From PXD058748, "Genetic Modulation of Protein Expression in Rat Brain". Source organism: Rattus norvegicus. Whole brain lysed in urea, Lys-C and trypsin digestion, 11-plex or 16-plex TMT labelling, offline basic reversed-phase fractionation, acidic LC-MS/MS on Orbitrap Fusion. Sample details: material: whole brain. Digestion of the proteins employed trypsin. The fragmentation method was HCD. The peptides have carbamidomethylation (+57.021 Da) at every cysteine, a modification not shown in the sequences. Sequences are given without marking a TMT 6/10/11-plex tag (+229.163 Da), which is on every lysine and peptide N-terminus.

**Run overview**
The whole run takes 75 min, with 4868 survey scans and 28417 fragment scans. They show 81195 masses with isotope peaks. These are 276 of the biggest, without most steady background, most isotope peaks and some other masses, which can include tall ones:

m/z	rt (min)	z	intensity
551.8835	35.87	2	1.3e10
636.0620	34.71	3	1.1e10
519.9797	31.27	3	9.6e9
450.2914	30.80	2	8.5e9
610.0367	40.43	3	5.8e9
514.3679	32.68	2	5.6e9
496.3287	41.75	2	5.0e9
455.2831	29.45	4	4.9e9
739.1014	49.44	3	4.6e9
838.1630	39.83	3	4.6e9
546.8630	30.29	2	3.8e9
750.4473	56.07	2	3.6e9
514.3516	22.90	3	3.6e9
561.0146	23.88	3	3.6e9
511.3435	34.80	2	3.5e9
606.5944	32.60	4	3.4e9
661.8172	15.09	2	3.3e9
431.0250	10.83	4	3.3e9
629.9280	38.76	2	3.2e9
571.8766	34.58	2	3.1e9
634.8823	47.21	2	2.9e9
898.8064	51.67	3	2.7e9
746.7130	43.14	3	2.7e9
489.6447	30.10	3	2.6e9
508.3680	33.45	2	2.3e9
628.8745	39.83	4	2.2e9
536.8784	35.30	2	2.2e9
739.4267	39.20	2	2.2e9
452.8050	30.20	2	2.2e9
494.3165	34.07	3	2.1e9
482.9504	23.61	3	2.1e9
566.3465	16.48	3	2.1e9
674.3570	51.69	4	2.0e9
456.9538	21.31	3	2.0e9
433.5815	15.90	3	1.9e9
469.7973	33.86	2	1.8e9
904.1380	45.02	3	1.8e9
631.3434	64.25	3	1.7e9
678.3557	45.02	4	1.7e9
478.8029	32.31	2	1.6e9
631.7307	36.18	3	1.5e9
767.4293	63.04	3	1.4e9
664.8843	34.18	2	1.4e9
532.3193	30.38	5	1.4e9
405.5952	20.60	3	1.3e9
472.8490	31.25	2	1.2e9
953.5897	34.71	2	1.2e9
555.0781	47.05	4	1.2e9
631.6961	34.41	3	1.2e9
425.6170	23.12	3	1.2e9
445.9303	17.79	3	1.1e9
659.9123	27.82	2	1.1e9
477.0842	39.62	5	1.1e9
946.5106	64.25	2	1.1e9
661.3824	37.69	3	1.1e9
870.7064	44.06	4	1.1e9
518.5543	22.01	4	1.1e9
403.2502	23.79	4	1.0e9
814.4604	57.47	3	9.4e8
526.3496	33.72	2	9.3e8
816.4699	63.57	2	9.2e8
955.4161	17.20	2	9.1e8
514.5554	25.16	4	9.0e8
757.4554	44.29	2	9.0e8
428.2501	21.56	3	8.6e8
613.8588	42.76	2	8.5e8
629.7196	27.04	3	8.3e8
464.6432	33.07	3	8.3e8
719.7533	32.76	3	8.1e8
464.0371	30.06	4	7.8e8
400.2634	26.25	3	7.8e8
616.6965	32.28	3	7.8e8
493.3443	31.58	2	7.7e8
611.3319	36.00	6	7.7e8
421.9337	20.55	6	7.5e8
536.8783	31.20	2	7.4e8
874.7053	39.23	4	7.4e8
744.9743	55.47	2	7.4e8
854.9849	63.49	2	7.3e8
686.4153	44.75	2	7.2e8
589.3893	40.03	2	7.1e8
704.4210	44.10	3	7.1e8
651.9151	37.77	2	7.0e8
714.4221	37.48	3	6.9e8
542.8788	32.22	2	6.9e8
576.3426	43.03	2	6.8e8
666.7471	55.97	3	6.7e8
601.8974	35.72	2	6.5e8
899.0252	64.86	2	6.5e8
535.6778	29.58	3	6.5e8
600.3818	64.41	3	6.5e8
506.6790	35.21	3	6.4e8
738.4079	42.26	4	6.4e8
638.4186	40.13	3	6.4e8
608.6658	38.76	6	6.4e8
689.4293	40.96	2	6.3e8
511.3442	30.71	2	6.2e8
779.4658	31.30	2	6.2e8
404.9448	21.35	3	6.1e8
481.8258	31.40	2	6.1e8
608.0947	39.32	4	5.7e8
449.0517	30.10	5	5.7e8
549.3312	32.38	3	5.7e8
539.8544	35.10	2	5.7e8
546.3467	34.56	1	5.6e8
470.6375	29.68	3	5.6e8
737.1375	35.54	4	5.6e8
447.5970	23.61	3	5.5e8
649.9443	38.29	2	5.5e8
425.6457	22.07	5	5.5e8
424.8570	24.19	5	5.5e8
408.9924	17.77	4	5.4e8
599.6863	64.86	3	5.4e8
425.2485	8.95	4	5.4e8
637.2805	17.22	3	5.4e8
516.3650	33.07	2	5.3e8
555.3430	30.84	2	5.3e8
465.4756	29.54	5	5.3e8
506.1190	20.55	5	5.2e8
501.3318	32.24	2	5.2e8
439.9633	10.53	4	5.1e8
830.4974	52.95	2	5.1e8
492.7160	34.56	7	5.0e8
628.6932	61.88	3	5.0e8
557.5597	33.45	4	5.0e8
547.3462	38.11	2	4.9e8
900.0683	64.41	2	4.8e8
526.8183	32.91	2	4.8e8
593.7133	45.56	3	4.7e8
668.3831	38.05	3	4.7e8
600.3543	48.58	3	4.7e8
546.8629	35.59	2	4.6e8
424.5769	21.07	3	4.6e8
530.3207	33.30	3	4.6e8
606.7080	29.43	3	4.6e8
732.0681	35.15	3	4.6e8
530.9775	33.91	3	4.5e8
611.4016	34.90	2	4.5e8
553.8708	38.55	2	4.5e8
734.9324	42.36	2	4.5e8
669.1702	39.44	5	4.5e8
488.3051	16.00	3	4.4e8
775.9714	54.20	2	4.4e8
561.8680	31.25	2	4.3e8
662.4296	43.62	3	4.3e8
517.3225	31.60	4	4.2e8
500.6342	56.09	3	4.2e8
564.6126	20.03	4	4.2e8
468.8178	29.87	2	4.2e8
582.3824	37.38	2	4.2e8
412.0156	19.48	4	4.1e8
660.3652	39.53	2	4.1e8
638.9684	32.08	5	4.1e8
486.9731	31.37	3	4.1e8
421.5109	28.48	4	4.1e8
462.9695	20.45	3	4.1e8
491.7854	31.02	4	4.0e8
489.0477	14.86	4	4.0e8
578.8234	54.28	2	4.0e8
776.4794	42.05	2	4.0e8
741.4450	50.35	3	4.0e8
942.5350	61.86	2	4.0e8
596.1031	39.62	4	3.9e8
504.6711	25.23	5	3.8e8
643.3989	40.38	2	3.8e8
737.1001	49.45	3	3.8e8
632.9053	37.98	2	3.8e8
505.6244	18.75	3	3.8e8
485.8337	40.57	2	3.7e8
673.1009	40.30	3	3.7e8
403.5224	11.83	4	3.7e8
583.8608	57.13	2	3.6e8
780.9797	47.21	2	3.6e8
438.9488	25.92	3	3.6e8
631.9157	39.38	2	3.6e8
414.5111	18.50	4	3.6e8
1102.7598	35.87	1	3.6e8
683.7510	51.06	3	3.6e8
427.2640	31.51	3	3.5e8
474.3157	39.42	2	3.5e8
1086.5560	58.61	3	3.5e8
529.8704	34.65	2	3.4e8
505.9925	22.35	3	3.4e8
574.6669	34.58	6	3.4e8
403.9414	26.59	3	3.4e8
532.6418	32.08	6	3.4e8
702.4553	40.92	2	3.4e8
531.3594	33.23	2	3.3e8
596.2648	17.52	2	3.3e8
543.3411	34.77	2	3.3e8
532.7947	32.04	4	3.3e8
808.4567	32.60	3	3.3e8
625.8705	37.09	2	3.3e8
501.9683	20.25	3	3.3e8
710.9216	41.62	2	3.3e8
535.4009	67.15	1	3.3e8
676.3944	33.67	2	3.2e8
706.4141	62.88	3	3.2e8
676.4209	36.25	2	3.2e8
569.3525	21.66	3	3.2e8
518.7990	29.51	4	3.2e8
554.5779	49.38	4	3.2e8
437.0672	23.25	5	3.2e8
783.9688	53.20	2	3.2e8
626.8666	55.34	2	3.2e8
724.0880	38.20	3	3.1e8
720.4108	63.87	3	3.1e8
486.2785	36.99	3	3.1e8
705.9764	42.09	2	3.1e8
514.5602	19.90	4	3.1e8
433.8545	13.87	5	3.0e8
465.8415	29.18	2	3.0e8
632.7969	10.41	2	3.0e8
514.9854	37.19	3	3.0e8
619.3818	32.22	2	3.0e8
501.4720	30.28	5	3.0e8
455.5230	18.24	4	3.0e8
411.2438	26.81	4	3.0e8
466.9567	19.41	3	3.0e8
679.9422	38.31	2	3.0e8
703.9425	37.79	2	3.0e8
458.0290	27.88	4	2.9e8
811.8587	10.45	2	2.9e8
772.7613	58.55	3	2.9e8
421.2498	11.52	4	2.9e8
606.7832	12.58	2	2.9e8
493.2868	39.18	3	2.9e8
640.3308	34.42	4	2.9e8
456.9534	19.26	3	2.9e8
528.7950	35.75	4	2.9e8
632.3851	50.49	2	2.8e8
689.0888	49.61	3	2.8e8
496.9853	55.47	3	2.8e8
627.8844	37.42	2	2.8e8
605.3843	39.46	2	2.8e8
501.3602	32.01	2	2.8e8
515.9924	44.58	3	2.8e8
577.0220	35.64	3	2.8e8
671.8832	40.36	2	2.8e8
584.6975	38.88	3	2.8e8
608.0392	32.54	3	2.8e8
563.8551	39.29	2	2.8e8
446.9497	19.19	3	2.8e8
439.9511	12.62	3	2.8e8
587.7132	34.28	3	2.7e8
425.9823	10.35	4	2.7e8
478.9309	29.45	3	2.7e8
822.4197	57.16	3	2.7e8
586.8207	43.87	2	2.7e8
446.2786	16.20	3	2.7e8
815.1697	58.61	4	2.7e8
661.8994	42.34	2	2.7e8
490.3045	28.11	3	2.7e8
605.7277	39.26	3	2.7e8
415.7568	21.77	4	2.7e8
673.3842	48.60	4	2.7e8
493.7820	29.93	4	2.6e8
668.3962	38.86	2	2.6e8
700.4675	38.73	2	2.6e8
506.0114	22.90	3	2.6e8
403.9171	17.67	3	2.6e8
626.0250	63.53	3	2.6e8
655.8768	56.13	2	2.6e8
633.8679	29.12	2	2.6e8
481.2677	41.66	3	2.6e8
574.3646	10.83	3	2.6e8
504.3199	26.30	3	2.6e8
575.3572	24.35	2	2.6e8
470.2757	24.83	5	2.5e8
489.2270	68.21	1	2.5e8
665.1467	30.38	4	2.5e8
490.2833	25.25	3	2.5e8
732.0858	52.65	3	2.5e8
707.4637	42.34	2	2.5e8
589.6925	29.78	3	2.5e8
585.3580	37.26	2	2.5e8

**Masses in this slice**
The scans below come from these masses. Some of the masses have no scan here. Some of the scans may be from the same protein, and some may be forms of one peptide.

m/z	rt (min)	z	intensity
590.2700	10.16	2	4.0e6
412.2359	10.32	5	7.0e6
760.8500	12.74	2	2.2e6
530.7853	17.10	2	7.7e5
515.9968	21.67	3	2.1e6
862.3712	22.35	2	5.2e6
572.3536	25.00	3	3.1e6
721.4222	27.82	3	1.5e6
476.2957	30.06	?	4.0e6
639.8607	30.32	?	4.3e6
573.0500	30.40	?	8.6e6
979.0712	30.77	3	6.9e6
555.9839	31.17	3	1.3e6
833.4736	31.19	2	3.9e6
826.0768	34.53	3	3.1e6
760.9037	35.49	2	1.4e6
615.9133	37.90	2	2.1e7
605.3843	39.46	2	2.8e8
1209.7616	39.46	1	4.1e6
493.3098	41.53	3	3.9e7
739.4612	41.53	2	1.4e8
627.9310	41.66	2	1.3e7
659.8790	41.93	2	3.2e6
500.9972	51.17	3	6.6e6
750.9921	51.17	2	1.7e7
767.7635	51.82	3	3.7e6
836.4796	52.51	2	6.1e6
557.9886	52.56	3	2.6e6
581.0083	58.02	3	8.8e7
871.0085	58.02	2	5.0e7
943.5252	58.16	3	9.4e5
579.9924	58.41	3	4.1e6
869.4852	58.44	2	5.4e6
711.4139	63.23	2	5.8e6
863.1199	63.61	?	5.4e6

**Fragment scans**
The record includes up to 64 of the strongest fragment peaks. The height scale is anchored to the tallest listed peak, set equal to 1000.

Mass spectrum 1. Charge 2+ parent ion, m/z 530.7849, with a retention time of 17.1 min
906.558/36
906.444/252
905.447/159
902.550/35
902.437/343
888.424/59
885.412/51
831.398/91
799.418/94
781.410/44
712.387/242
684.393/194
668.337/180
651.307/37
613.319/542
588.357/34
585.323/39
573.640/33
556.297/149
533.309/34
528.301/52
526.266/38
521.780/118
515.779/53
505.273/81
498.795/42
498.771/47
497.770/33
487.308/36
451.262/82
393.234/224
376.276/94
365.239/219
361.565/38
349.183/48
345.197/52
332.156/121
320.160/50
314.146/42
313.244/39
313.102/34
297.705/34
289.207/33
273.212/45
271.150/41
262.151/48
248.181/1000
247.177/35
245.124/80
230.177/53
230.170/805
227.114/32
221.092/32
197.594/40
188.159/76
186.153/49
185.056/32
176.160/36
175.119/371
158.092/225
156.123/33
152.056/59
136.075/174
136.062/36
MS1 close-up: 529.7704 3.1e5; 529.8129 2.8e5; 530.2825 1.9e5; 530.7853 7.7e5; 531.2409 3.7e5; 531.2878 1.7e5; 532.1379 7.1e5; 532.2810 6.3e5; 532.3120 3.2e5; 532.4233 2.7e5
Explained peaks: y1 +R (175.12) | y2 +S (262.15) | y3 +S (349.18) | y5 +GV (505.27) | y6 +Y (668.34) | b1 +Y (393.23) | b2 +Y (556.30) | b3 +G (613.32) | b4 +V (712.39) | b5 +S (799.42) | y1-NH3 (158.09) | y2-NH3 (245.12) | y3-NH3 (332.16) | y6-NH3 (651.31) | b5-H2O (781.41) | a1 (365.24) | a2 (528.30) | a3 (585.32) | a4 (684.39) | precursor-H2O++ (521.78) | int. YG (221.09) | int. YGV (320.16) | Y immonium (136.08) | intact tag (230.17)
Best match: YYGVSSR
How sure: near certain
Other contenders: none
From: Protein bassoon (Bsn, O88778)

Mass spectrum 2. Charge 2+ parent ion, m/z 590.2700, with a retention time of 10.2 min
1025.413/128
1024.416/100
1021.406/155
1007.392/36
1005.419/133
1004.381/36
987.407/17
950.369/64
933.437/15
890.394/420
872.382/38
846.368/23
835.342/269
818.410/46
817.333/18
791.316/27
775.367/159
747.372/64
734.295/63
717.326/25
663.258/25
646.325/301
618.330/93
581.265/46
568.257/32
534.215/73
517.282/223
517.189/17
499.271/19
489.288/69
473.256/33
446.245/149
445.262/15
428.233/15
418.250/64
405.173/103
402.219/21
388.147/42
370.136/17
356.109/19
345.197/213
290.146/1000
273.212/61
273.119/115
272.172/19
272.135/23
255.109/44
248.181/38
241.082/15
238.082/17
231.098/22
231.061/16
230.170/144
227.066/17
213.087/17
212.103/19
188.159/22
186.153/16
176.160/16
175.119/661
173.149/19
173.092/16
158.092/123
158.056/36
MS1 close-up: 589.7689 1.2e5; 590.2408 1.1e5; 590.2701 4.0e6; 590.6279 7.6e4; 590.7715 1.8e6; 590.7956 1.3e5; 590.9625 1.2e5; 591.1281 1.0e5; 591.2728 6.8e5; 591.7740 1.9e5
Explained peaks: y1 +R (175.12) | y2 +D (290.15) | y3 +D (405.17) | y4 +E (534.22) | y5 +E (663.26) | y6 +A (734.30) | y7 +T (835.34) | b1 +D (345.20) | b2 +T (446.25) | b3 +A (517.28) | b4 +E (646.33) | b5 +E (775.37) | b6 +D (890.39) | b7 +D (1005.42) | y1-NH3 (158.09) | y2-H2O (272.14) | y2-NH3 (273.12) | y3-NH3 (388.15) | y4-NH3 (517.19) | y7-H2O (817.33) | b2-H2O (428.23) | b3-H2O (499.27) | b6-H2O (872.38) | b7-H2O (987.41) | a2 (418.25) | a3 (489.29) | a4 (618.33) | a5 (747.37) | precursor-H2O++ (581.27) | int. TA (173.09) | int. DD (231.06) | intact tag (230.17)
Best match: DTAEEDDR
How sure: near certain
Other contenders: none
From: Protein bassoon (Bsn, O88778)

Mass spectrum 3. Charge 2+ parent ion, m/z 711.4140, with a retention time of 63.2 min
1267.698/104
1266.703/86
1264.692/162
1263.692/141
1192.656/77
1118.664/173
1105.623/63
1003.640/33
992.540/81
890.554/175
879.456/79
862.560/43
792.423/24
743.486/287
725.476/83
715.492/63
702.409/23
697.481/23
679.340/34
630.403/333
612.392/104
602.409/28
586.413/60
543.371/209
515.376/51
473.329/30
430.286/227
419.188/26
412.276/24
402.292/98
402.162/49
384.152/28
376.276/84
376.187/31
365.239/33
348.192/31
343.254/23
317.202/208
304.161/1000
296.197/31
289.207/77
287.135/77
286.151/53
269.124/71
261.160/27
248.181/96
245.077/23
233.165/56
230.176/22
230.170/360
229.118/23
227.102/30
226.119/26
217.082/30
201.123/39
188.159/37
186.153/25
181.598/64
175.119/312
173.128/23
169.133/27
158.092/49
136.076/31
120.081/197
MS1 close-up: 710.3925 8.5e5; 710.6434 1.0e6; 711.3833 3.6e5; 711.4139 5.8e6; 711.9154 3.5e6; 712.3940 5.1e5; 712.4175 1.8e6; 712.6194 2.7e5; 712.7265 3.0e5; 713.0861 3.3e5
Explained peaks: y1 +R (175.12) | y2 +E (304.16) | y3 +D (419.19) | y5 +FL (679.34) | y6 +L (792.42) | y7 +S (879.46) | y8 +L (992.54) | y9 +L (1105.62) | b1 +S (317.20) | b2 +L (430.29) | b3 +L (543.37) | b4 +S (630.40) | b5 +L (743.49) | b6 +F (890.55) | b7 +L (1003.64) | b8 +D (1118.66) | y1-NH3 (158.09) | y2-H2O (286.15) | y2-NH3 (287.14) | y3-NH3 (402.16) | b2-H2O (412.28) | b4-H2O (612.39) | b5-H2O (725.48) | a1 (289.21) | a2 (402.29) | a3 (515.38) | a4 (602.41) | a5 (715.49) | a6 (862.56) | precursor-H2O++ (702.41) | int. LS-CO (173.13) | int. LS (201.12) | int. DE-CO (217.08) | int. LD (229.12) | int. LF-CO (233.17) | int. DE (245.08) | int. LF (261.16) | int. SLF (348.19) | int. FLD (376.19) | F immonium (120.08) | intact tag (230.17)
Best match: SLLSLFLDER
How sure: near certain
Other contenders: none
From: dolichol kinase (Dolk, D3ZLM6)

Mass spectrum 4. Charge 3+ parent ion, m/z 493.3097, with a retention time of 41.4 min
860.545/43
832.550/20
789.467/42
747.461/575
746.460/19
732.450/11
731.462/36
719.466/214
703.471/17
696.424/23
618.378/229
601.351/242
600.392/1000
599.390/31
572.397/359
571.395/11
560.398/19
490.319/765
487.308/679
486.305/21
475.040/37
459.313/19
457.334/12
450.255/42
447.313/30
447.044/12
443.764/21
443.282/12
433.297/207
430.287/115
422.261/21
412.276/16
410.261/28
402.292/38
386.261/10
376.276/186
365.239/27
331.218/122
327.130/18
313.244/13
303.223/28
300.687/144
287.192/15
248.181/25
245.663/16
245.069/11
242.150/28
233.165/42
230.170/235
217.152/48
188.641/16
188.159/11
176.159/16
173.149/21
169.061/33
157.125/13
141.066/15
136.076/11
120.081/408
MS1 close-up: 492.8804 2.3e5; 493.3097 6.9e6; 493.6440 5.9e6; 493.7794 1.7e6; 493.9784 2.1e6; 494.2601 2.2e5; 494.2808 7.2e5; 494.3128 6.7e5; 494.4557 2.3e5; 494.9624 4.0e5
Explained peaks: y1 +K (376.28) | y1++ (188.64) | y2 +G (433.30) | y2++ (217.15) | y3 +G (490.32) | y3++ (245.66) | y4 +Q (618.38) | y5 +L (731.46) | b1 +T (331.22) | b2 +V (430.29) | b3 +G (487.31) | b4 +L (600.39) | b5 +F (747.46) | b6 +L (860.55) | y4-NH3 (601.35) | b2-H2O (412.28) | a1 (303.22) | a2 (402.29) | a3 (459.31) | a4 (572.40) | a5 (719.47) | a6 (832.55) | int. LQ (242.15) | F immonium (120.08) | intact tag (230.17)
Best match: TVGLFLQGGK
How sure: near certain
Other contenders: none
From: Glycerol-3-phosphate dehydrogenase, mitochondrial (Gpd2, P35571)

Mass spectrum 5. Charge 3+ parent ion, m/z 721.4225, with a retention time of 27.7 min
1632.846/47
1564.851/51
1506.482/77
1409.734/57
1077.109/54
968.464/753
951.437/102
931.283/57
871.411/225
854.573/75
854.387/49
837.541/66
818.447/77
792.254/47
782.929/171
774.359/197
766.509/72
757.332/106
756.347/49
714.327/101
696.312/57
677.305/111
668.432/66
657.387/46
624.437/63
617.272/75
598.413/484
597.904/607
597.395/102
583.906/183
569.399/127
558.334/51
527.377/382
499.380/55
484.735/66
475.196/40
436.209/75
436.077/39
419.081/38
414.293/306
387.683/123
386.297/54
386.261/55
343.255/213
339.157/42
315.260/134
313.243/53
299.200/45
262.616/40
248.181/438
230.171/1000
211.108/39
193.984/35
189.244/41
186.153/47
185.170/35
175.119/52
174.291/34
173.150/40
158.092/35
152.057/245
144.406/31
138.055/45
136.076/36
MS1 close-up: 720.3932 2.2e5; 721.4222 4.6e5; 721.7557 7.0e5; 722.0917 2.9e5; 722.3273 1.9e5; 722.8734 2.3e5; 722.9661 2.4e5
Explained peaks: y1 +R (175.12) | y6 (677.31) | y6++ (339.16) | y7 +P (774.36) | y7++ (387.68) | y8 +P (871.41) | y8++ (436.21) | y9 +P (968.46) | y9++ (484.74) | y13 (1564.85) | y13++ (782.93) | y14++ +A (818.45) | b1 +L (343.26) | b2 +A (414.29) | b3 +L (527.38) | b4 +A (598.41) | b6 +PA (766.51) | b7 +A (837.54) | b8++ +K (597.90) | y1-NH3 (158.09) | y7-H2O (756.35) | y7-NH3 (757.33) | y8-NH3 (854.39) | y9-NH3 (951.44) | a1 (315.26) | a2 (386.30) | a3 (499.38) | int. PAAK (597.40) | intact tag (230.17)
Best match: LALAPAAKPPPPGTCSR
How sure: near certain
Other contenders: none
From: Cytoplasmic tRNA 2-thiolation protein 1 (Ctu1, B1WBV0)

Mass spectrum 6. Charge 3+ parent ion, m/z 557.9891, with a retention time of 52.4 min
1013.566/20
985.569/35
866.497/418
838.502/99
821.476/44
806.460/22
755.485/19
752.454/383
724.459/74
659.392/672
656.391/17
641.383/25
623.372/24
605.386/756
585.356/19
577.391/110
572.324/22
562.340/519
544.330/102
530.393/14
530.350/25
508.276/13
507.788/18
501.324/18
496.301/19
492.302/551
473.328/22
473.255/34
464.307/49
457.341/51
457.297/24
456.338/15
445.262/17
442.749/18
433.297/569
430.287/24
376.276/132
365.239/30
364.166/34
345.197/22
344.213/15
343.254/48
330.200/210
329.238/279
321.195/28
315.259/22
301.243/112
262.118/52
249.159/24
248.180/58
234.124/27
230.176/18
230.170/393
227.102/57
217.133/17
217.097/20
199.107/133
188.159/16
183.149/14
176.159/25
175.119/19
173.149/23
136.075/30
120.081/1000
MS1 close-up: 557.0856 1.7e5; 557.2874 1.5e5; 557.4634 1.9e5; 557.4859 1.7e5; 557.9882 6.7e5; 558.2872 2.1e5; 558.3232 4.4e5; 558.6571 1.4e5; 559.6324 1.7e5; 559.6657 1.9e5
Explained peaks: y1 +K (376.28) | y2 +G (433.30) | y3 +E (562.34) | y4 +P (659.39) | y4++ (330.20) | y5 +F (806.46) | b1 +V (329.24) | b2 +Y (492.30) | b3 +L (605.39) | b4 +F (752.45) | b5 +N (866.50) | b6 +F (1013.57) | y3-H2O (544.33) | y4-H2O (641.38) | y4-H2O++ (321.20) | a1 (301.24) | a2 (464.31) | a3 (577.39) | a4 (724.46) | a5 (838.50) | a6 (985.57) | int. PE-CO (199.11) | int. PE (227.10) | int. FN-CO (234.12) | int. FN (262.12) | F immonium (120.08) | Y immonium (136.08) | intact tag (230.17)
Best match: VYLFNFPEGK
How sure: near certain
Other contenders: none
From: Semaphorin-7A (Sema7a, A6J4Y5)

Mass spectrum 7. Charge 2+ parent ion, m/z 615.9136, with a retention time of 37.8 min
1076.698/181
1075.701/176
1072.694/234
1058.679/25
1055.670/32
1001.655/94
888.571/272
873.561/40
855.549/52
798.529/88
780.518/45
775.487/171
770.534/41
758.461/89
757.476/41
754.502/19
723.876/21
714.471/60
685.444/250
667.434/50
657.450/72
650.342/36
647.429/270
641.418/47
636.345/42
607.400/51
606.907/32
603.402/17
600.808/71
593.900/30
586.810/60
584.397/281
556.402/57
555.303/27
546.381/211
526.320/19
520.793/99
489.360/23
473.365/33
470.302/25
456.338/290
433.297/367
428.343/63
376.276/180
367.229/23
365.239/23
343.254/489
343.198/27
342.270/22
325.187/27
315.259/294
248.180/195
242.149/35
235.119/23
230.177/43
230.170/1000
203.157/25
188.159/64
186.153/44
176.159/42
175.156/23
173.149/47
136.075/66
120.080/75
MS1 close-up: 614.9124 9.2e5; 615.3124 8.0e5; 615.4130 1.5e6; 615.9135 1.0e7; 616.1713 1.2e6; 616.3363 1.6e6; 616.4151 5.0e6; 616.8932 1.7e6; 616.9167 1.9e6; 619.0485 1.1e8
Explained peaks: y1 +K (376.28) | y2 +G (433.30) | y3 +I (546.38) | y4 +T (647.43) | y5 +Q (775.49) | y6 +L (888.57) | b1 +L (343.25) | b2 +L (456.34) | b3 +Q (584.40) | b4 +T (685.44) | b5 +I (798.53) | b6 +G (855.55) | y5-H2O (757.48) | y5-NH3 (758.46) | b4-H2O (667.43) | b5-H2O (780.52) | a1 (315.26) | a2 (428.34) | a3 (556.40) | a4 (657.45) | a5 (770.53) | precursor-H2O++ (606.91) | precursor-NH3++ (607.40) | int. LQ (242.15) | int. LQT-H2O (325.19) | int. LQT (343.20) | intact tag (230.17)
Best match: LLQTIGK
How sure: near certain
Other contenders: none
From: Tyrosine-protein kinase CSK (Csk, P32577)

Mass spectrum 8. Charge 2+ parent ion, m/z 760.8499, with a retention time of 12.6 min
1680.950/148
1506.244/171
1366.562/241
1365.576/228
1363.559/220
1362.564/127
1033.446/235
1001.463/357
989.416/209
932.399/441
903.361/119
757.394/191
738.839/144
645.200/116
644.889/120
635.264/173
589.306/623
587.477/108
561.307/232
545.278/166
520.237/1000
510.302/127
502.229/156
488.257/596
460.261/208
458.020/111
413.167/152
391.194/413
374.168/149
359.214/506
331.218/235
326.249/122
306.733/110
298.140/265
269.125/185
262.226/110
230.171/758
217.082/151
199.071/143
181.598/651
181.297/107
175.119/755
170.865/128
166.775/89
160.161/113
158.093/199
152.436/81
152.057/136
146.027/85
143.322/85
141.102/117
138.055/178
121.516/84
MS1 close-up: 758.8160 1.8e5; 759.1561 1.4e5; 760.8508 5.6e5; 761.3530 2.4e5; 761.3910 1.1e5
Explained peaks: y1 +R (175.12) | y3 +SE (391.19) | y4 +E (520.24) | y5 +D (635.26) | y8 +PAE (932.40) | y9 +T (1033.45) | b1 +E (359.21) | b2 +E (488.26) | b3 +T (589.31) | b5 +PA (757.39) | b7 +ED (1001.46) | y1-NH3 (158.09) | y3-NH3 (374.17) | y4-H2O (502.23) | a1 (331.22) | a2 (460.26) | a3 (561.31) | int. ES-H2O (199.07) | int. ES (217.08) | int. PAE (298.14) | int. PAED (413.17) | intact tag (230.17)
Best match: EETPAEDESER
How sure: near certain
Other contenders: none
From: AT-rich interactive domain-containing protein 4B (Arid4b, Q9JKB5)

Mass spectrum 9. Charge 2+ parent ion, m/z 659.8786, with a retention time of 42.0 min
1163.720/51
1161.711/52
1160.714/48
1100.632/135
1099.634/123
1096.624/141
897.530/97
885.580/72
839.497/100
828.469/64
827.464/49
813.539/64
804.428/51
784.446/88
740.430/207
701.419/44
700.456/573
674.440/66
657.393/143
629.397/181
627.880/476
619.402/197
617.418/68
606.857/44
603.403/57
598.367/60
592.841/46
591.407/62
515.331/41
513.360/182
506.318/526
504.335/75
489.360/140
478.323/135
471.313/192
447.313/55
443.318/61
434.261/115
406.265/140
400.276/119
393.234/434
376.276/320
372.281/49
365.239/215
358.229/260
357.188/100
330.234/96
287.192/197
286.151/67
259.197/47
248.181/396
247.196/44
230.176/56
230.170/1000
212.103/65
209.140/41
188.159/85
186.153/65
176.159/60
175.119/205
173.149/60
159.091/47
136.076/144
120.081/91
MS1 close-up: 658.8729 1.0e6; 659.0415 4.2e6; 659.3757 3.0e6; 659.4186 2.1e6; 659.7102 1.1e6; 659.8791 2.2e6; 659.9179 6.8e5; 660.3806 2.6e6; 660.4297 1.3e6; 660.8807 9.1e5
Explained peaks: y1 +R (175.12) | y4 +VLQ (515.33) | b1 +Q (358.23) | b2 +L (471.31) | b3 +W (657.39) | b4 +M[Oxidation] (804.43) | y2-NH3 (286.15) | y5-CH4SO (598.37) | y6-CH4SO (784.45) | y7-CH4SO (897.53) | b4-CH4SO (740.43) | b5-CH4SO (839.50) | a1 (330.23) | a2 (443.32) | a3 (629.40) | precursor-CH4SO++ (627.88) | W immonium (159.09) | intact tag (230.17)
Best match: QLWM[Oxidation]VLQR
How sure: very likely
Other contenders: none
From: Exocyst complex component 3 (Exoc3, Q62825)

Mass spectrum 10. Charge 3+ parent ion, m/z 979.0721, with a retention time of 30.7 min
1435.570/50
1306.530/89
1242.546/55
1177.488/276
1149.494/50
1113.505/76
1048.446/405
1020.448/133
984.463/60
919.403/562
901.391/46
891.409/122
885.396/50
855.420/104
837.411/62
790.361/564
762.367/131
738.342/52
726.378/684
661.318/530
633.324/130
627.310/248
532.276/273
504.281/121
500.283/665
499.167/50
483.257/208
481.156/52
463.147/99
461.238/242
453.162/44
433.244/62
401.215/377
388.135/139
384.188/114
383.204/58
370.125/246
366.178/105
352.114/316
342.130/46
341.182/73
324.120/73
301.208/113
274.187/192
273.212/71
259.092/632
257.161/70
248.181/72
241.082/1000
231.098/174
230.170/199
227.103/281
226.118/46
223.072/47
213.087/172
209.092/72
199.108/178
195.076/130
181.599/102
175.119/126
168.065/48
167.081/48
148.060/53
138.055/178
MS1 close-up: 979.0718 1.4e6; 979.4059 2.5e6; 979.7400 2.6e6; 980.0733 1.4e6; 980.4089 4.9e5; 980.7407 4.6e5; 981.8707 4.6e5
Explained peaks: y2 +RV (274.19) | y4 +PE (500.28) | y6 +PE (726.38) | y7 +E (855.42) | y8 +E (984.46) | y9 +E (1113.51) | y10 +E (1242.55) | b1 +A (301.21) | b2 +C (461.24) | b3 +A (532.28) | b4 +E (661.32) | b5 +E (790.36) | b6 +E (919.40) | b7 +E (1048.45) | b8 +E (1177.49) | b9 +E (1306.53) | b10 +E (1435.57) | y2-NH3 (257.16) | y4-NH3 (483.26) | y7-H2O (837.41) | b6-H2O (901.39) | a1 (273.21) | a2 (433.24) | a3 (504.28) | a4 (633.32) | a5 (762.37) | a6 (891.41) | a7 (1020.45) | a8 (1149.49) | int. EP-CO (199.11) | int. EP-H2O (209.09) | int. EP (227.10) | int. EE-CO (231.10) | int. EE-H2O (241.08) | int. EE (259.09) | int. EEE-H2O (370.13) | int. PER (383.20) | int. EEE (388.14) | intact tag (230.17)
Best match: ACAEEEEEEEEEEEEEPEPERV
How sure: near certain
Other contenders: none
From: Methyl-CpG binding domain protein 3 (Mbd3, F7EY92)

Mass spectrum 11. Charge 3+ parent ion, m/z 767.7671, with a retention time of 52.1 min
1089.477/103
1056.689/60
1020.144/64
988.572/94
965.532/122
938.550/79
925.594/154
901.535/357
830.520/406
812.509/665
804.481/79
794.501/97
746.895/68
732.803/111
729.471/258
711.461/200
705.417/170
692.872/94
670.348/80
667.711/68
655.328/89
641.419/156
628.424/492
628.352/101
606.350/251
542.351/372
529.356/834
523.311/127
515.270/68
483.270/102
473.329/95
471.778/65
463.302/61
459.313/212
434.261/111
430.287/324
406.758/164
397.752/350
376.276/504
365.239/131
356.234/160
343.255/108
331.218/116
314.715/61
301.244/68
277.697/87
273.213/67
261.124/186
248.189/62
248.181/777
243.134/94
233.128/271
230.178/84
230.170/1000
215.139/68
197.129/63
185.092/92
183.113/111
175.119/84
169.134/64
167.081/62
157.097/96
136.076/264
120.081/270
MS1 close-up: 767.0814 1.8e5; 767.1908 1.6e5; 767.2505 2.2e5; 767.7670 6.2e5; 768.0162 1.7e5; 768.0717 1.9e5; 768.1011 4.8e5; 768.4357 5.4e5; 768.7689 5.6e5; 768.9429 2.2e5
Explained peaks: y1 +K (376.28) | y2 +M[Oxidation] (523.31) | y3 +M[Oxidation] (670.35) | y6++ +PYV (515.27) | b1 +T (331.22) | b2 +V (430.29) | b3 +V (529.36) | b4 +V (628.42) | b5 +T (729.47) | b6 +T (830.52) | b8 +IL (1056.69) | y2-CH4SO (459.31) | y3-CH4SO (606.35) | y4-CH4SO (705.42) | y6-CH4SO (965.53) | y6-CH4SO++ (483.27) | b5-H2O (711.46) | b6-H2O (812.51) | b7-H2O (925.59) | Y immonium (136.08) | intact tag (230.17)
Best match: TVVVTTILESPYVM[Oxidation]M[Oxidation]K
How sure: near certain
Other contenders: none
From: Glutamate receptor 2 (Gria2, P19491)

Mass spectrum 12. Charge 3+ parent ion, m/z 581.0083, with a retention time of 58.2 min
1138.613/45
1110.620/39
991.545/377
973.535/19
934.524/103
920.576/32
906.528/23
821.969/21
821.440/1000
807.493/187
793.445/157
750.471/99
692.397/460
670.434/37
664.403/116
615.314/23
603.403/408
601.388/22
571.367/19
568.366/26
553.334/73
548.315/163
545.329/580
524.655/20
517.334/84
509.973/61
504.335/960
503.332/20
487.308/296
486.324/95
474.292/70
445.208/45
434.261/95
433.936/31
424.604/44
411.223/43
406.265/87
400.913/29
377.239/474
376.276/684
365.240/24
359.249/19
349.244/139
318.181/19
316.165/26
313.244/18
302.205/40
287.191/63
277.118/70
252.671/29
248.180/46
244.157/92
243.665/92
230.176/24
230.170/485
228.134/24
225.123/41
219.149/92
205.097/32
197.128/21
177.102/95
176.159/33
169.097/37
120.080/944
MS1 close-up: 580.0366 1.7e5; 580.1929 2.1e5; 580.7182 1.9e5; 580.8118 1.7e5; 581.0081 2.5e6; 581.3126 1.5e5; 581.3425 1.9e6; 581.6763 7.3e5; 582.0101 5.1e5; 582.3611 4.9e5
Explained peaks: y1 +K (376.28) | y2 +Q (504.34) | y2++ (252.67) | y3 +V (603.40) | y3++ (302.21) | y4 +F (750.47) | y5 +G (807.49) | y6 +L (920.58) | b1 +F (377.24) | b2 +P (474.29) | b3 +A (545.33) | b4 +F (692.40) | b5 +E (821.44) | b6 +L (934.52) | b7 +G (991.55) | b8 +F (1138.61) | y1-NH3 (359.25) | y2-H2O (486.32) | y2-NH3 (487.31) | y2-NH3++ (244.16) | b7-H2O (973.54) | a1 (349.24) | a3 (517.33) | a4 (664.40) | a5 (793.45) | a6 (906.53) | a8 (1110.62) | int. PA (169.10) | int. GF-CO (177.10) | int. GF (205.10) | int. VQ (228.13) | int. FE (277.12) | int. PAF (316.17) | int. LGF (318.18) | int. PAFE (445.21) | int. PAFELG (615.31) | F immonium (120.08) | intact tag (230.17)
Best match: FPAFELGFVQK
How sure: near certain
Other contenders: none
From: LanC like glutathione S-transferase 2 (Lancl2, A0ABK0LJ32)

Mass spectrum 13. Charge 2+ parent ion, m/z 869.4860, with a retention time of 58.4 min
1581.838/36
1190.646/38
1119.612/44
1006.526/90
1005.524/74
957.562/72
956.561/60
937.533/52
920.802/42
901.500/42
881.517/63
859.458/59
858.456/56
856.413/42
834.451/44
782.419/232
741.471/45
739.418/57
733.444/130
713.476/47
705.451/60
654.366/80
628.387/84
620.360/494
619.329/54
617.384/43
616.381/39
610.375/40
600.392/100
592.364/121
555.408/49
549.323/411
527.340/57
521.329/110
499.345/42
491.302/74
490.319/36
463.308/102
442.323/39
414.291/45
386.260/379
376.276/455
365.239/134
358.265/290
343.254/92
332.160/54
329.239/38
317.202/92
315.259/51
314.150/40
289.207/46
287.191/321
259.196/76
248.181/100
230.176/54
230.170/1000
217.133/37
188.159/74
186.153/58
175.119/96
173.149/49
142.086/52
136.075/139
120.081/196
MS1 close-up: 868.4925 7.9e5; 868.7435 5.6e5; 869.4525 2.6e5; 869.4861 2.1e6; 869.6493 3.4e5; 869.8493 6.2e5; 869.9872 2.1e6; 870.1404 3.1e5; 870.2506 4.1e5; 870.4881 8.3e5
Explained peaks: y1 +K (376.28) | y2 +D (491.30) | y3 +Y (654.37) | y5 +GF (858.46) | y6 +F (1005.52) | b1 +G (287.19) | b2 +V (386.26) | b3 +Y (549.32) | b4 +A (620.36) | b5 +I (733.44) | b7 +FG (937.53) | a1 (259.20) | a2 (358.27) | a3 (521.33) | a4 (592.36) | a5 (705.45) | F immonium (120.08) | Y immonium (136.08) | intact tag (230.17) | y5 iso1 (859.46) | y6 iso1 (1006.53)
Best match: GVYAIFGFYDK
How sure: near certain
Other contenders: none
From: Glutamate receptor 2 (Gria2, P19491)

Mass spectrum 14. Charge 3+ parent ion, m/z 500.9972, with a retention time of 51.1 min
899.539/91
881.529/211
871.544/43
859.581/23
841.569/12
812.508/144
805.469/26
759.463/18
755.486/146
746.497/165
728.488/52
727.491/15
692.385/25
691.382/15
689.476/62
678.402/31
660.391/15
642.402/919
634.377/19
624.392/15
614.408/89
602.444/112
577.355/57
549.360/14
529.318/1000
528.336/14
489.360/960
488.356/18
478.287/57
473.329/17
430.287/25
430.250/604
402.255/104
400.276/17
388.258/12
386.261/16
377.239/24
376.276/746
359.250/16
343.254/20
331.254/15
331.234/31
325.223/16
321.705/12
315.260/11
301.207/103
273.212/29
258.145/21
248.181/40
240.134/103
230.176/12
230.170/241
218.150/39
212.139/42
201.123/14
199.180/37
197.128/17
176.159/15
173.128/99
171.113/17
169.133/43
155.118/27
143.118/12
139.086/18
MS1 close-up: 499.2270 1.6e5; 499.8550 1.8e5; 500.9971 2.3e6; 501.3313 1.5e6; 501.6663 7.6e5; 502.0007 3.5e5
Explained peaks: y1 +K (376.28) | y2 +I (489.36) | y3 +I (602.44) | y4 +S (689.48) | y5 +G (746.50) | y6 +L (859.58) | b1 +A (301.21) | b2 +E (430.25) | b3 +V (529.32) | b4 +I (642.40) | b5 +L (755.49) | b6 +G (812.51) | b7 +S (899.54) | y1-NH3 (359.25) | y5-H2O (728.49) | y6-H2O (841.57) | b4-H2O (624.39) | b7-H2O (881.53) | a1 (273.21) | a2 (402.26) | a4 (614.41) | a5 (727.49) | a7 (871.54) | int. LG-CO (143.12) | int. LG (171.11) | int. SI-CO (173.13) | int. SI (201.12) | int. LGS-H2O (240.13) | int. LGS (258.15) | intact tag (230.17)
Best match: AEVILGSIIK
How sure: near certain
Other contenders: none
From: Voltage-gated potassium channel subunit beta-1 (Kcnab1, P63144)

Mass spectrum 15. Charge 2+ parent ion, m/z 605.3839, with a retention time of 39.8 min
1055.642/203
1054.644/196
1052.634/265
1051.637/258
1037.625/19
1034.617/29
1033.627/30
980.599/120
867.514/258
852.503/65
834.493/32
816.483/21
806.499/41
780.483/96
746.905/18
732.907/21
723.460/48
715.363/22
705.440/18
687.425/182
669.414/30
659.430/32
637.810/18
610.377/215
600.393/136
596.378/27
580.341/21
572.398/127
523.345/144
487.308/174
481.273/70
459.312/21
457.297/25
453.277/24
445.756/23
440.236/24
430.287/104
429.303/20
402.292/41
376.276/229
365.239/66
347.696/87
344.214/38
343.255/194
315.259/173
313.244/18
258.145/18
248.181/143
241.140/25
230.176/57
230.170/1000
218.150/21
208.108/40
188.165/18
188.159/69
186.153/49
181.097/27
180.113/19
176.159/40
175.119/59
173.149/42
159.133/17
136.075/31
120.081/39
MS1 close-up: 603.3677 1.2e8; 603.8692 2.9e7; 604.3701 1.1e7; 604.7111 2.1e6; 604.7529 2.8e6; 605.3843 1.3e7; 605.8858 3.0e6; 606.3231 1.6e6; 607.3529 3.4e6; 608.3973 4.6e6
Explained peaks: y1 +K (376.28) | y2 +F (523.35) | y3 +S (610.38) | y4 +L (723.46) | y5 +G (780.48) | y6 +S (867.51) | b1 +L (343.26) | b2 +S (430.29) | b3 +G (487.31) | b4 +L (600.39) | b5 +S (687.43) | b6 +F (834.49) | b5-H2O (669.41) | b6-H2O (816.48) | a1 (315.26) | a2 (402.29) | a3 (459.31) | a4 (572.40) | a5 (659.43) | a6 (806.50) | precursor-H2O++ (596.38) | int. SGL (258.15) | F immonium (120.08) | intact tag (230.17)
Best match: LSGLSFK
How sure: near certain
Other contenders: none
From: MARCKS-related protein (Marcksl1, Q9EPH2)

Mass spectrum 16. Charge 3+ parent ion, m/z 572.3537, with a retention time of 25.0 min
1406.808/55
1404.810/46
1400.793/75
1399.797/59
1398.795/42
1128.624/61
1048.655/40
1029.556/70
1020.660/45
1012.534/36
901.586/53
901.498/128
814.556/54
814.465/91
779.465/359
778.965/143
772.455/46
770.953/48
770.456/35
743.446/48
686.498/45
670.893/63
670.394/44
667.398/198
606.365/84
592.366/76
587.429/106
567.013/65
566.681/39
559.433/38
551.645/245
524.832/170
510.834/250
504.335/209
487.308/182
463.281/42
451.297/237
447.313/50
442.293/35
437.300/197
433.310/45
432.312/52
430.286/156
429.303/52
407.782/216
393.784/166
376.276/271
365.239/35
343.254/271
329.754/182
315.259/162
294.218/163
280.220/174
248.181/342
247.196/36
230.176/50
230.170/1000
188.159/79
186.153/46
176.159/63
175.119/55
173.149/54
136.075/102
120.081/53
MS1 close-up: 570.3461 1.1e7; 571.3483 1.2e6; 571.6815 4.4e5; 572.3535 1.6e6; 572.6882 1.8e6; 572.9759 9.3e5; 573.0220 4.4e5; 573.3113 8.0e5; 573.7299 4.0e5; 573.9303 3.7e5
Explained peaks: y1 +K (376.28) | y2 +Q (504.34) | y3 +Y (667.40) | y4 +F (814.47) | y5 +S (901.50) | y6 +Q (1029.56) | y7 +V (1128.62) | b1 +K (587.43) | b1++ (294.22) | b2 +V (686.50) | b3 +Q (814.56) | b3++ (407.78) | b4 +S (901.59) | b4++ (451.30) | b5 +F (1048.66) | b5++ (524.83) | b6++ +Y (606.37) | b7++ +Q (670.39) | y2-NH3 (487.31) | y6-NH3 (1012.53) | b4-H2O++ (442.29) | a1 (559.43) | a5 (1020.66) | precursor-NH3+++ (566.68) | F immonium (120.08) | Y immonium (136.08) | intact tag (230.17) | precursor-NH3+++ iso1 (567.01) | b7++ iso1 (670.89)
Best match: KVQSFYQK
How sure: near certain
Other contenders: none
From: CST complex subunit STN1 (Stn1, Q6AYD2)

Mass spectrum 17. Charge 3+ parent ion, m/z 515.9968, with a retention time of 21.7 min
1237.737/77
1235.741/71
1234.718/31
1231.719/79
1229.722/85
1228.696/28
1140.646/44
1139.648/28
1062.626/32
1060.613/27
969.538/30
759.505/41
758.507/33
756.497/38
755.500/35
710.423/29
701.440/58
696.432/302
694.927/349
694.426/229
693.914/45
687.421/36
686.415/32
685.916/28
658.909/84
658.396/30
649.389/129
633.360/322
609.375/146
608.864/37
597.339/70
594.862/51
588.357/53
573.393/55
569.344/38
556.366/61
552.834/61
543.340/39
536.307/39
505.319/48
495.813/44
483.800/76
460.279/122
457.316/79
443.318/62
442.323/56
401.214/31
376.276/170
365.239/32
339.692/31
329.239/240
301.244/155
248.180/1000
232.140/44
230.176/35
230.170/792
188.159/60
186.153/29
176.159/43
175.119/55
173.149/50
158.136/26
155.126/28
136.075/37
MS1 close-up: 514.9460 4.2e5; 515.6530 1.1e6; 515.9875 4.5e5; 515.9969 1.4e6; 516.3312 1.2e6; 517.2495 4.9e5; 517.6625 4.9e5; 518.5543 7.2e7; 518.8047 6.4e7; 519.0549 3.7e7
Explained peaks: y1 +K (376.28) | y2 +C (536.31) | y3 +P (633.36) | y4++ +K (495.81) | y5++ +N (552.83) | y6++ +L (609.38) | b1 +V (329.24) | b2 +L (442.32) | b3 +N (556.37) | b4++ +K (457.32) | a1 (301.24) | intact tag (230.17)
Best match: VLNKPCK
How sure: near certain
Other contenders: none
From: AT-rich interactive domain-containing protein 4B (Arid4b, Q9JKB5)

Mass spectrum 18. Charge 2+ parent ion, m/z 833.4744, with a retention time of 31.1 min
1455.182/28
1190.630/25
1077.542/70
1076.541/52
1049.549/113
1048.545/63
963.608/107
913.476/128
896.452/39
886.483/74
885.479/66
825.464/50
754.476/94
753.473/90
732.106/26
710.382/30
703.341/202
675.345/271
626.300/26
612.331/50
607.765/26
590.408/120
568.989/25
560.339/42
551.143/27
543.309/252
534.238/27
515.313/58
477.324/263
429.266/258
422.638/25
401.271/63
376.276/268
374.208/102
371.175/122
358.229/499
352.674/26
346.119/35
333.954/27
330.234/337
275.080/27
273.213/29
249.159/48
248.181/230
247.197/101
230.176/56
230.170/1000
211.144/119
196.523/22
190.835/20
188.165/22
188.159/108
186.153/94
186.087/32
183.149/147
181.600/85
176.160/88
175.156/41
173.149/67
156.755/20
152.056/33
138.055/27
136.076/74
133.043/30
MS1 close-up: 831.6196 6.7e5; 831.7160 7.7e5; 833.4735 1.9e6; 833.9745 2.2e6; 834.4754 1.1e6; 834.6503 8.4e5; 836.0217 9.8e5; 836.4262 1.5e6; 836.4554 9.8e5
Explained peaks: y1 +K (376.28) | y2 +T (477.32) | y3 +I (590.41) | y4 +Y (753.47) | y6 +PL (963.61) | b1 +Q (358.23) | b2 +A (429.27) | b3 +N (543.31) | b4 +C (703.34) | b6 +PL (913.48) | b7 +Y (1076.54) | b6-NH3 (896.45) | a1 (330.23) | a2 (401.27) | a3 (515.31) | a4 (675.35) | a6 (885.48) | a7 (1048.55) | int. PL-CO (183.15) | int. AN (186.09) | int. PL (211.14) | int. NC (275.08) | int. ANC (346.12) | int. CPL (371.18) | int. PLY (374.21) | int. CPLY (534.24) | C(cam) immonium (133.04) | Y immonium (136.08) | intact tag (230.17) | a6 iso1 (886.48)
Best match: QANCPLYITK
How sure: near certain
Other contenders: none
From: Dihydropyrimidinase-related protein 4 (Dpysl4, Q62951)

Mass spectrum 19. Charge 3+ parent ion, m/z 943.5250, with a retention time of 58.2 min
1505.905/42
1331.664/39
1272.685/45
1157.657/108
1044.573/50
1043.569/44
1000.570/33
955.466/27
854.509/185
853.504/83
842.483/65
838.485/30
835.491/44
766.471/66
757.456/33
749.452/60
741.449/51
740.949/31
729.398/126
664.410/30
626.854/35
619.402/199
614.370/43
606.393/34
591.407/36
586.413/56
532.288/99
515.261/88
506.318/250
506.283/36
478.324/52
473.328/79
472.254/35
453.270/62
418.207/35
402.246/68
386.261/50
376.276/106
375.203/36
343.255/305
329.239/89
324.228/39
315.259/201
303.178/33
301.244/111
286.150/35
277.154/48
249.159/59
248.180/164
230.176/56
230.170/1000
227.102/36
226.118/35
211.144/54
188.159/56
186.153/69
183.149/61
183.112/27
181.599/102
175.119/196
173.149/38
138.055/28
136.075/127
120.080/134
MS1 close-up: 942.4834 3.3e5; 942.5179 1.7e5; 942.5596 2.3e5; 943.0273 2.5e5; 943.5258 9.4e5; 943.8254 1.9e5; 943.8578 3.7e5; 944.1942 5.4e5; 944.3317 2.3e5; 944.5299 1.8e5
Explained peaks: y1 +R (175.12) | y2 +Q (303.18) | y3 +V (402.25) | y6 +LLE (757.46) | y7 +P (854.51) | y8++ +K (606.39) | y11++ +NTA (749.45) | b1 +L (343.26) | b2 +Y (506.32) | b3 +L (619.40) | b4 +F (766.47) | b5 +S (853.50) | b6 +F (1000.57) | b9 +SED (1331.66) | y2-NH3 (286.15) | b5-H2O (835.49) | a1 (315.26) | a2 (478.32) | a3 (591.41) | int. PLL (324.23) | int. PLLE (453.27) | F immonium (120.08) | Y immonium (136.08) | intact tag (230.17)
Best match: LYLFSFSEDNTAKPLLEVQR
How sure: near certain
Other contenders: none
From: Diphthine methyltransferase (Dph7, D4A1S8)

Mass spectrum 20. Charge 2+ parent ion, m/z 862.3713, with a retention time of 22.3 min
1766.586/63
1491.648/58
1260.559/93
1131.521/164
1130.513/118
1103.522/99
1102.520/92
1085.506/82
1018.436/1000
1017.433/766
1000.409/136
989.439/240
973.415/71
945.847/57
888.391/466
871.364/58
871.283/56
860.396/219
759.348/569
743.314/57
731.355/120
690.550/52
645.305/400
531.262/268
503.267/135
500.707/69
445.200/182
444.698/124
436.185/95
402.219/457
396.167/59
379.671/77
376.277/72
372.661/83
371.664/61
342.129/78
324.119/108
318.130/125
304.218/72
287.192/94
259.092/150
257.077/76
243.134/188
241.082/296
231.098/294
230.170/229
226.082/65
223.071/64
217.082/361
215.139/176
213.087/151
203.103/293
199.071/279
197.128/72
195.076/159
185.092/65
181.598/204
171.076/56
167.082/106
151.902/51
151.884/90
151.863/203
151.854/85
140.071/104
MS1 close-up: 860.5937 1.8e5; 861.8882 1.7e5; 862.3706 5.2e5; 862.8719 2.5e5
Explained peaks: b1 +G (287.19) | b2 +D (402.22) | b3 +E (531.26) | b4 +N (645.31) | b5 +N (759.35) | b6 +E (888.39) | b7 +E (1017.43) | b8 +L (1130.51) | y2-H2O (217.08) | y3-H2O (318.13) | b6-NH3 (871.36) | b7-NH3 (1000.41) | a3 (503.27) | a5 (731.36) | a6 (860.40) | a7 (989.44) | a8 (1102.52) | intact tag (230.17) | a8 iso1 (1103.52) | b8 iso1 (1131.52)
Best match: GDENNEELEETES
How sure: near certain
Other contenders: none
From: Roundabout homolog 1 (Robo1, O55005)

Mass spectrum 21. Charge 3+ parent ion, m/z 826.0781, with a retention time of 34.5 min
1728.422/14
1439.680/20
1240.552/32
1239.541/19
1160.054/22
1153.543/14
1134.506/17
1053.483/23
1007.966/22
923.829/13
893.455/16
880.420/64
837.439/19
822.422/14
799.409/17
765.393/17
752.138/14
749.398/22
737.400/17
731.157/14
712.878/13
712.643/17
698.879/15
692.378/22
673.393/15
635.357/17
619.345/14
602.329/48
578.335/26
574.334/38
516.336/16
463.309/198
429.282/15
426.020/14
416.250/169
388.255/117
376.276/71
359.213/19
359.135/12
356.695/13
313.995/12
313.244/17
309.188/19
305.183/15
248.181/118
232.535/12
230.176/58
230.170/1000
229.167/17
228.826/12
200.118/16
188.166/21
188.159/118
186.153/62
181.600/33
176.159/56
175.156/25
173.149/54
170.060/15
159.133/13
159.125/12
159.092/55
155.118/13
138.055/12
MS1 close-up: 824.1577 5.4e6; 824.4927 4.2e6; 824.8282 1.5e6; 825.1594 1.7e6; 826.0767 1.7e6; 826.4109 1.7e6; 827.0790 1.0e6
Explained peaks: y1 +K (376.28) | y2 +S (463.31) | y3 +D (578.34) | y4 +G (635.36) | y5 +G (692.38) | y6 +G (749.40) | y8 +GS (893.46) | y9 +C (1053.48) | y11 +GE (1239.54) | b1 +W (416.25) | b2 +W (602.33) | b3 +Y (765.39) | b4 +D (880.42) | b5++ +K (619.35) | a1 (388.26) | a2 (574.33) | a3 (737.40) | W immonium (159.09) | intact tag (230.17)
Best match: WWYDKGECGSGGGDSK
How sure: near certain
Other contenders: none
From: Glutamate receptor 2 (Gria2, P19491) (or a close relative)

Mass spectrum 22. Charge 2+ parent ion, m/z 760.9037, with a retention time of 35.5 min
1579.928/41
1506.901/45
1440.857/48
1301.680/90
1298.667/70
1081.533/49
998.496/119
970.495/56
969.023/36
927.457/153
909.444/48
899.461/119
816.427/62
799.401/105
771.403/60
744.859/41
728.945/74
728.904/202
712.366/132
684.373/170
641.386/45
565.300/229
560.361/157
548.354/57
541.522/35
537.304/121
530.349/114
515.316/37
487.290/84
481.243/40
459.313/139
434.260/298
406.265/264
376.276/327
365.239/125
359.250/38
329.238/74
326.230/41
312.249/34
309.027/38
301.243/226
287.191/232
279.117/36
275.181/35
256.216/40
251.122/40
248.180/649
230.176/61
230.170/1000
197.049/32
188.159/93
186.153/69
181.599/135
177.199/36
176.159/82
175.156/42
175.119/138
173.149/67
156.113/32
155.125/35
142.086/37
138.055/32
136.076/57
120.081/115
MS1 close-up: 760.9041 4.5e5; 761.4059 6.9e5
Explained peaks: y1 +K (376.28) | b1 +G (287.19) | b2 +F (434.26) | b3 +M (565.30) | b4 +F (712.37) | b5 +S (799.40) | b6 +Q (927.46) | b7 +A (998.50) | y1-NH3 (359.25) | y2-CH4SO (459.31) | y3-CH4SO (530.35) | b6-H2O (909.44) | b8-CH4SO (1081.53) | a2 (406.27) | a3 (537.30) | a4 (684.37) | a5 (771.40) | a6 (899.46) | a7 (970.50) | precursor-CH4SO++ (728.90) | F immonium (120.08) | intact tag (230.17)
Best match: GFMFSQAM[Oxidation]K
How sure: near certain
Other contenders: none
From: A-kinase anchor protein 10, mitochondrial (Akap10, A0A8I6ABZ8)

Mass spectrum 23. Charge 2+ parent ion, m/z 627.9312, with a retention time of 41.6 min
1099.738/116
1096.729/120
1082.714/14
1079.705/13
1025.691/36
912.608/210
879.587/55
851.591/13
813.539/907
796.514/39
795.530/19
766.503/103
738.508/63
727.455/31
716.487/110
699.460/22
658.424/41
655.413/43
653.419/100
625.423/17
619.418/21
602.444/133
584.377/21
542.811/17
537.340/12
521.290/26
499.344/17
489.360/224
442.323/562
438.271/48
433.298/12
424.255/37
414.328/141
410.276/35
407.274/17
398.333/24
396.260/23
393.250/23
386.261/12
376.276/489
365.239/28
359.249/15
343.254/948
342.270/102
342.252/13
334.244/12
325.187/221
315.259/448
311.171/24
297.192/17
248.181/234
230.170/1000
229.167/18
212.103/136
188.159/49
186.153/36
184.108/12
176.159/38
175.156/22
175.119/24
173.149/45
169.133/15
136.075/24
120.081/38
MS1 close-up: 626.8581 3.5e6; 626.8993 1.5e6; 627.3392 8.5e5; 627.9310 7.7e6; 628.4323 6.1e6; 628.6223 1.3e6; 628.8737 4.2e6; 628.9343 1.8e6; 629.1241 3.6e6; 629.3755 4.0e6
Explained peaks: y1 +K (376.28) | y2 +I (489.36) | y3 +L (602.44) | y4 +N (716.49) | y5 +P (813.54) | y5++ (407.27) | y6 +V (912.61) | b1 +I (343.25) | b2 +V (442.32) | b4 +PN (653.42) | b5 +L (766.50) | b6 +I (879.59) | y1-NH3 (359.25) | y4-NH3 (699.46) | y5-NH3 (796.51) | a1 (315.26) | a2 (414.33) | a4 (625.42) | a5 (738.51) | a6 (851.59) | precursor-NH3++ (619.42) | int. PN-CO (184.11) | int. PN (212.10) | int. VPN (311.17) | int. PNL (325.19) | int. VPNL (424.26) | int. PNLI (438.27) | intact tag (230.17)
Best match: IVPNLIK
How sure: near certain
Other contenders: none
From: LanC like glutathione S-transferase 2 (Lancl2, A0ABK0LJ32)

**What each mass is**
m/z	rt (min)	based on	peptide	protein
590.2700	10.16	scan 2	DTAEEDDR	Bsn
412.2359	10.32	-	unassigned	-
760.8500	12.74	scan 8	EETPAEDESER	Arid4b
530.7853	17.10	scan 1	YYGVSSR	Bsn
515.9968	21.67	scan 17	VLNKPCK	Arid4b
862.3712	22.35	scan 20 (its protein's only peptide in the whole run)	GDENNEELEETES	Robo1 (rests on one peptide)
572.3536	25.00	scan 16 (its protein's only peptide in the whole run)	KVQSFYQK	Stn1 (rests on one peptide)
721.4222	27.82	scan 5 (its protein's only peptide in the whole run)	LALAPAAKPPPPGTCSR	Ctu1 (rests on one peptide)
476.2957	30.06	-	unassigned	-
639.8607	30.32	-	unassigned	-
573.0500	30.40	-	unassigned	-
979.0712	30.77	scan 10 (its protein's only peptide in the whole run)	ACAEEEEEEEEEEEEEPEPERV	Mbd3 (rests on one peptide)
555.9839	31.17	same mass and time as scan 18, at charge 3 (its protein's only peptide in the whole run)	QANCPLYITK	Dpysl4 (rests on one peptide)
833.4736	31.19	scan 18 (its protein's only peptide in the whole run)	QANCPLYITK	Dpysl4 (rests on one peptide)
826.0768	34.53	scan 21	WWYDKGECGSGGGDSK	Gria2 (or a close relative)
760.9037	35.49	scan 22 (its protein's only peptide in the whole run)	GFMFSQAM[Oxidation]K	Akap10 (rests on one peptide)
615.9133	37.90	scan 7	LLQTIGK	Csk
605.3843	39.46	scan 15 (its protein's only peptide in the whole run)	LSGLSFK	Marcksl1 (rests on one peptide)
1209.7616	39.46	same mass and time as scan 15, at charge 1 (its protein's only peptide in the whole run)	LSGLSFK	Marcksl1 (rests on one peptide)
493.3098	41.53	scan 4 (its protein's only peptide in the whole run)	TVGLFLQGGK	Gpd2 (rests on one peptide)
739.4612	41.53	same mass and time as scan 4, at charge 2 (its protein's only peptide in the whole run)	TVGLFLQGGK	Gpd2 (rests on one peptide)
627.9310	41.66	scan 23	IVPNLIK	Lancl2
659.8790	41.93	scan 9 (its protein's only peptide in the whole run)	QLWM[Oxidation]VLQR	Exoc3 (rests on one peptide)
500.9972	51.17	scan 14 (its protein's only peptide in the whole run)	AEVILGSIIK	Kcnab1 (rests on one peptide)
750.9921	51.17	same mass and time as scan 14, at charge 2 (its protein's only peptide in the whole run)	AEVILGSIIK	Kcnab1 (rests on one peptide)
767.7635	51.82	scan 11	TVVVTTILESPYVM[Oxidation]M[Oxidation]K	Gria2
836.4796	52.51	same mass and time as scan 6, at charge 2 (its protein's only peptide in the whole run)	VYLFNFPEGK	Sema7a (rests on one peptide)
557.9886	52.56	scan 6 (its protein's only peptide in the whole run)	VYLFNFPEGK	Sema7a (rests on one peptide)
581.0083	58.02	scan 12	FPAFELGFVQK	Lancl2
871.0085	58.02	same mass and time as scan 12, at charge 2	FPAFELGFVQK	Lancl2
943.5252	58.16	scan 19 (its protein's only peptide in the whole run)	LYLFSFSEDNTAKPLLEVQR	Dph7 (rests on one peptide)
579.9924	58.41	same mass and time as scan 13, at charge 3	GVYAIFGFYDK	Gria2
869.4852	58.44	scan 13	GVYAIFGFYDK	Gria2
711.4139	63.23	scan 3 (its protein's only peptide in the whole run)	SLLSLFLDER	Dolk (rests on one peptide)
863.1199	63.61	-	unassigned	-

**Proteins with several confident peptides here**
- Scans 1 and 2: 2 peptides of Protein bassoon (Bsn, O88778). These scans cover residues 3417-3431 of its 3938 residues.
- Scans 8 and 17: 2 peptides of AT-rich interactive domain-containing protein 4B (Arid4b, Q9JKB5). These scans cover residues 412-418 and 450-460 of its 1228 residues.
- Scans 11, 13 and 21: 3 peptides of Glutamate receptor 2 (Gria2, P19491). These scans cover residues 84-94, 415-430 and 787-802 of its 883 residues. 1 of the peptides could also come from a close relative.
- Scans 12 and 23: 2 peptides of LanC like glutathione S-transferase 2 (Lancl2, A0ABK0LJ32). These scans cover residues 133-139 and 503-513 of its 514 residues.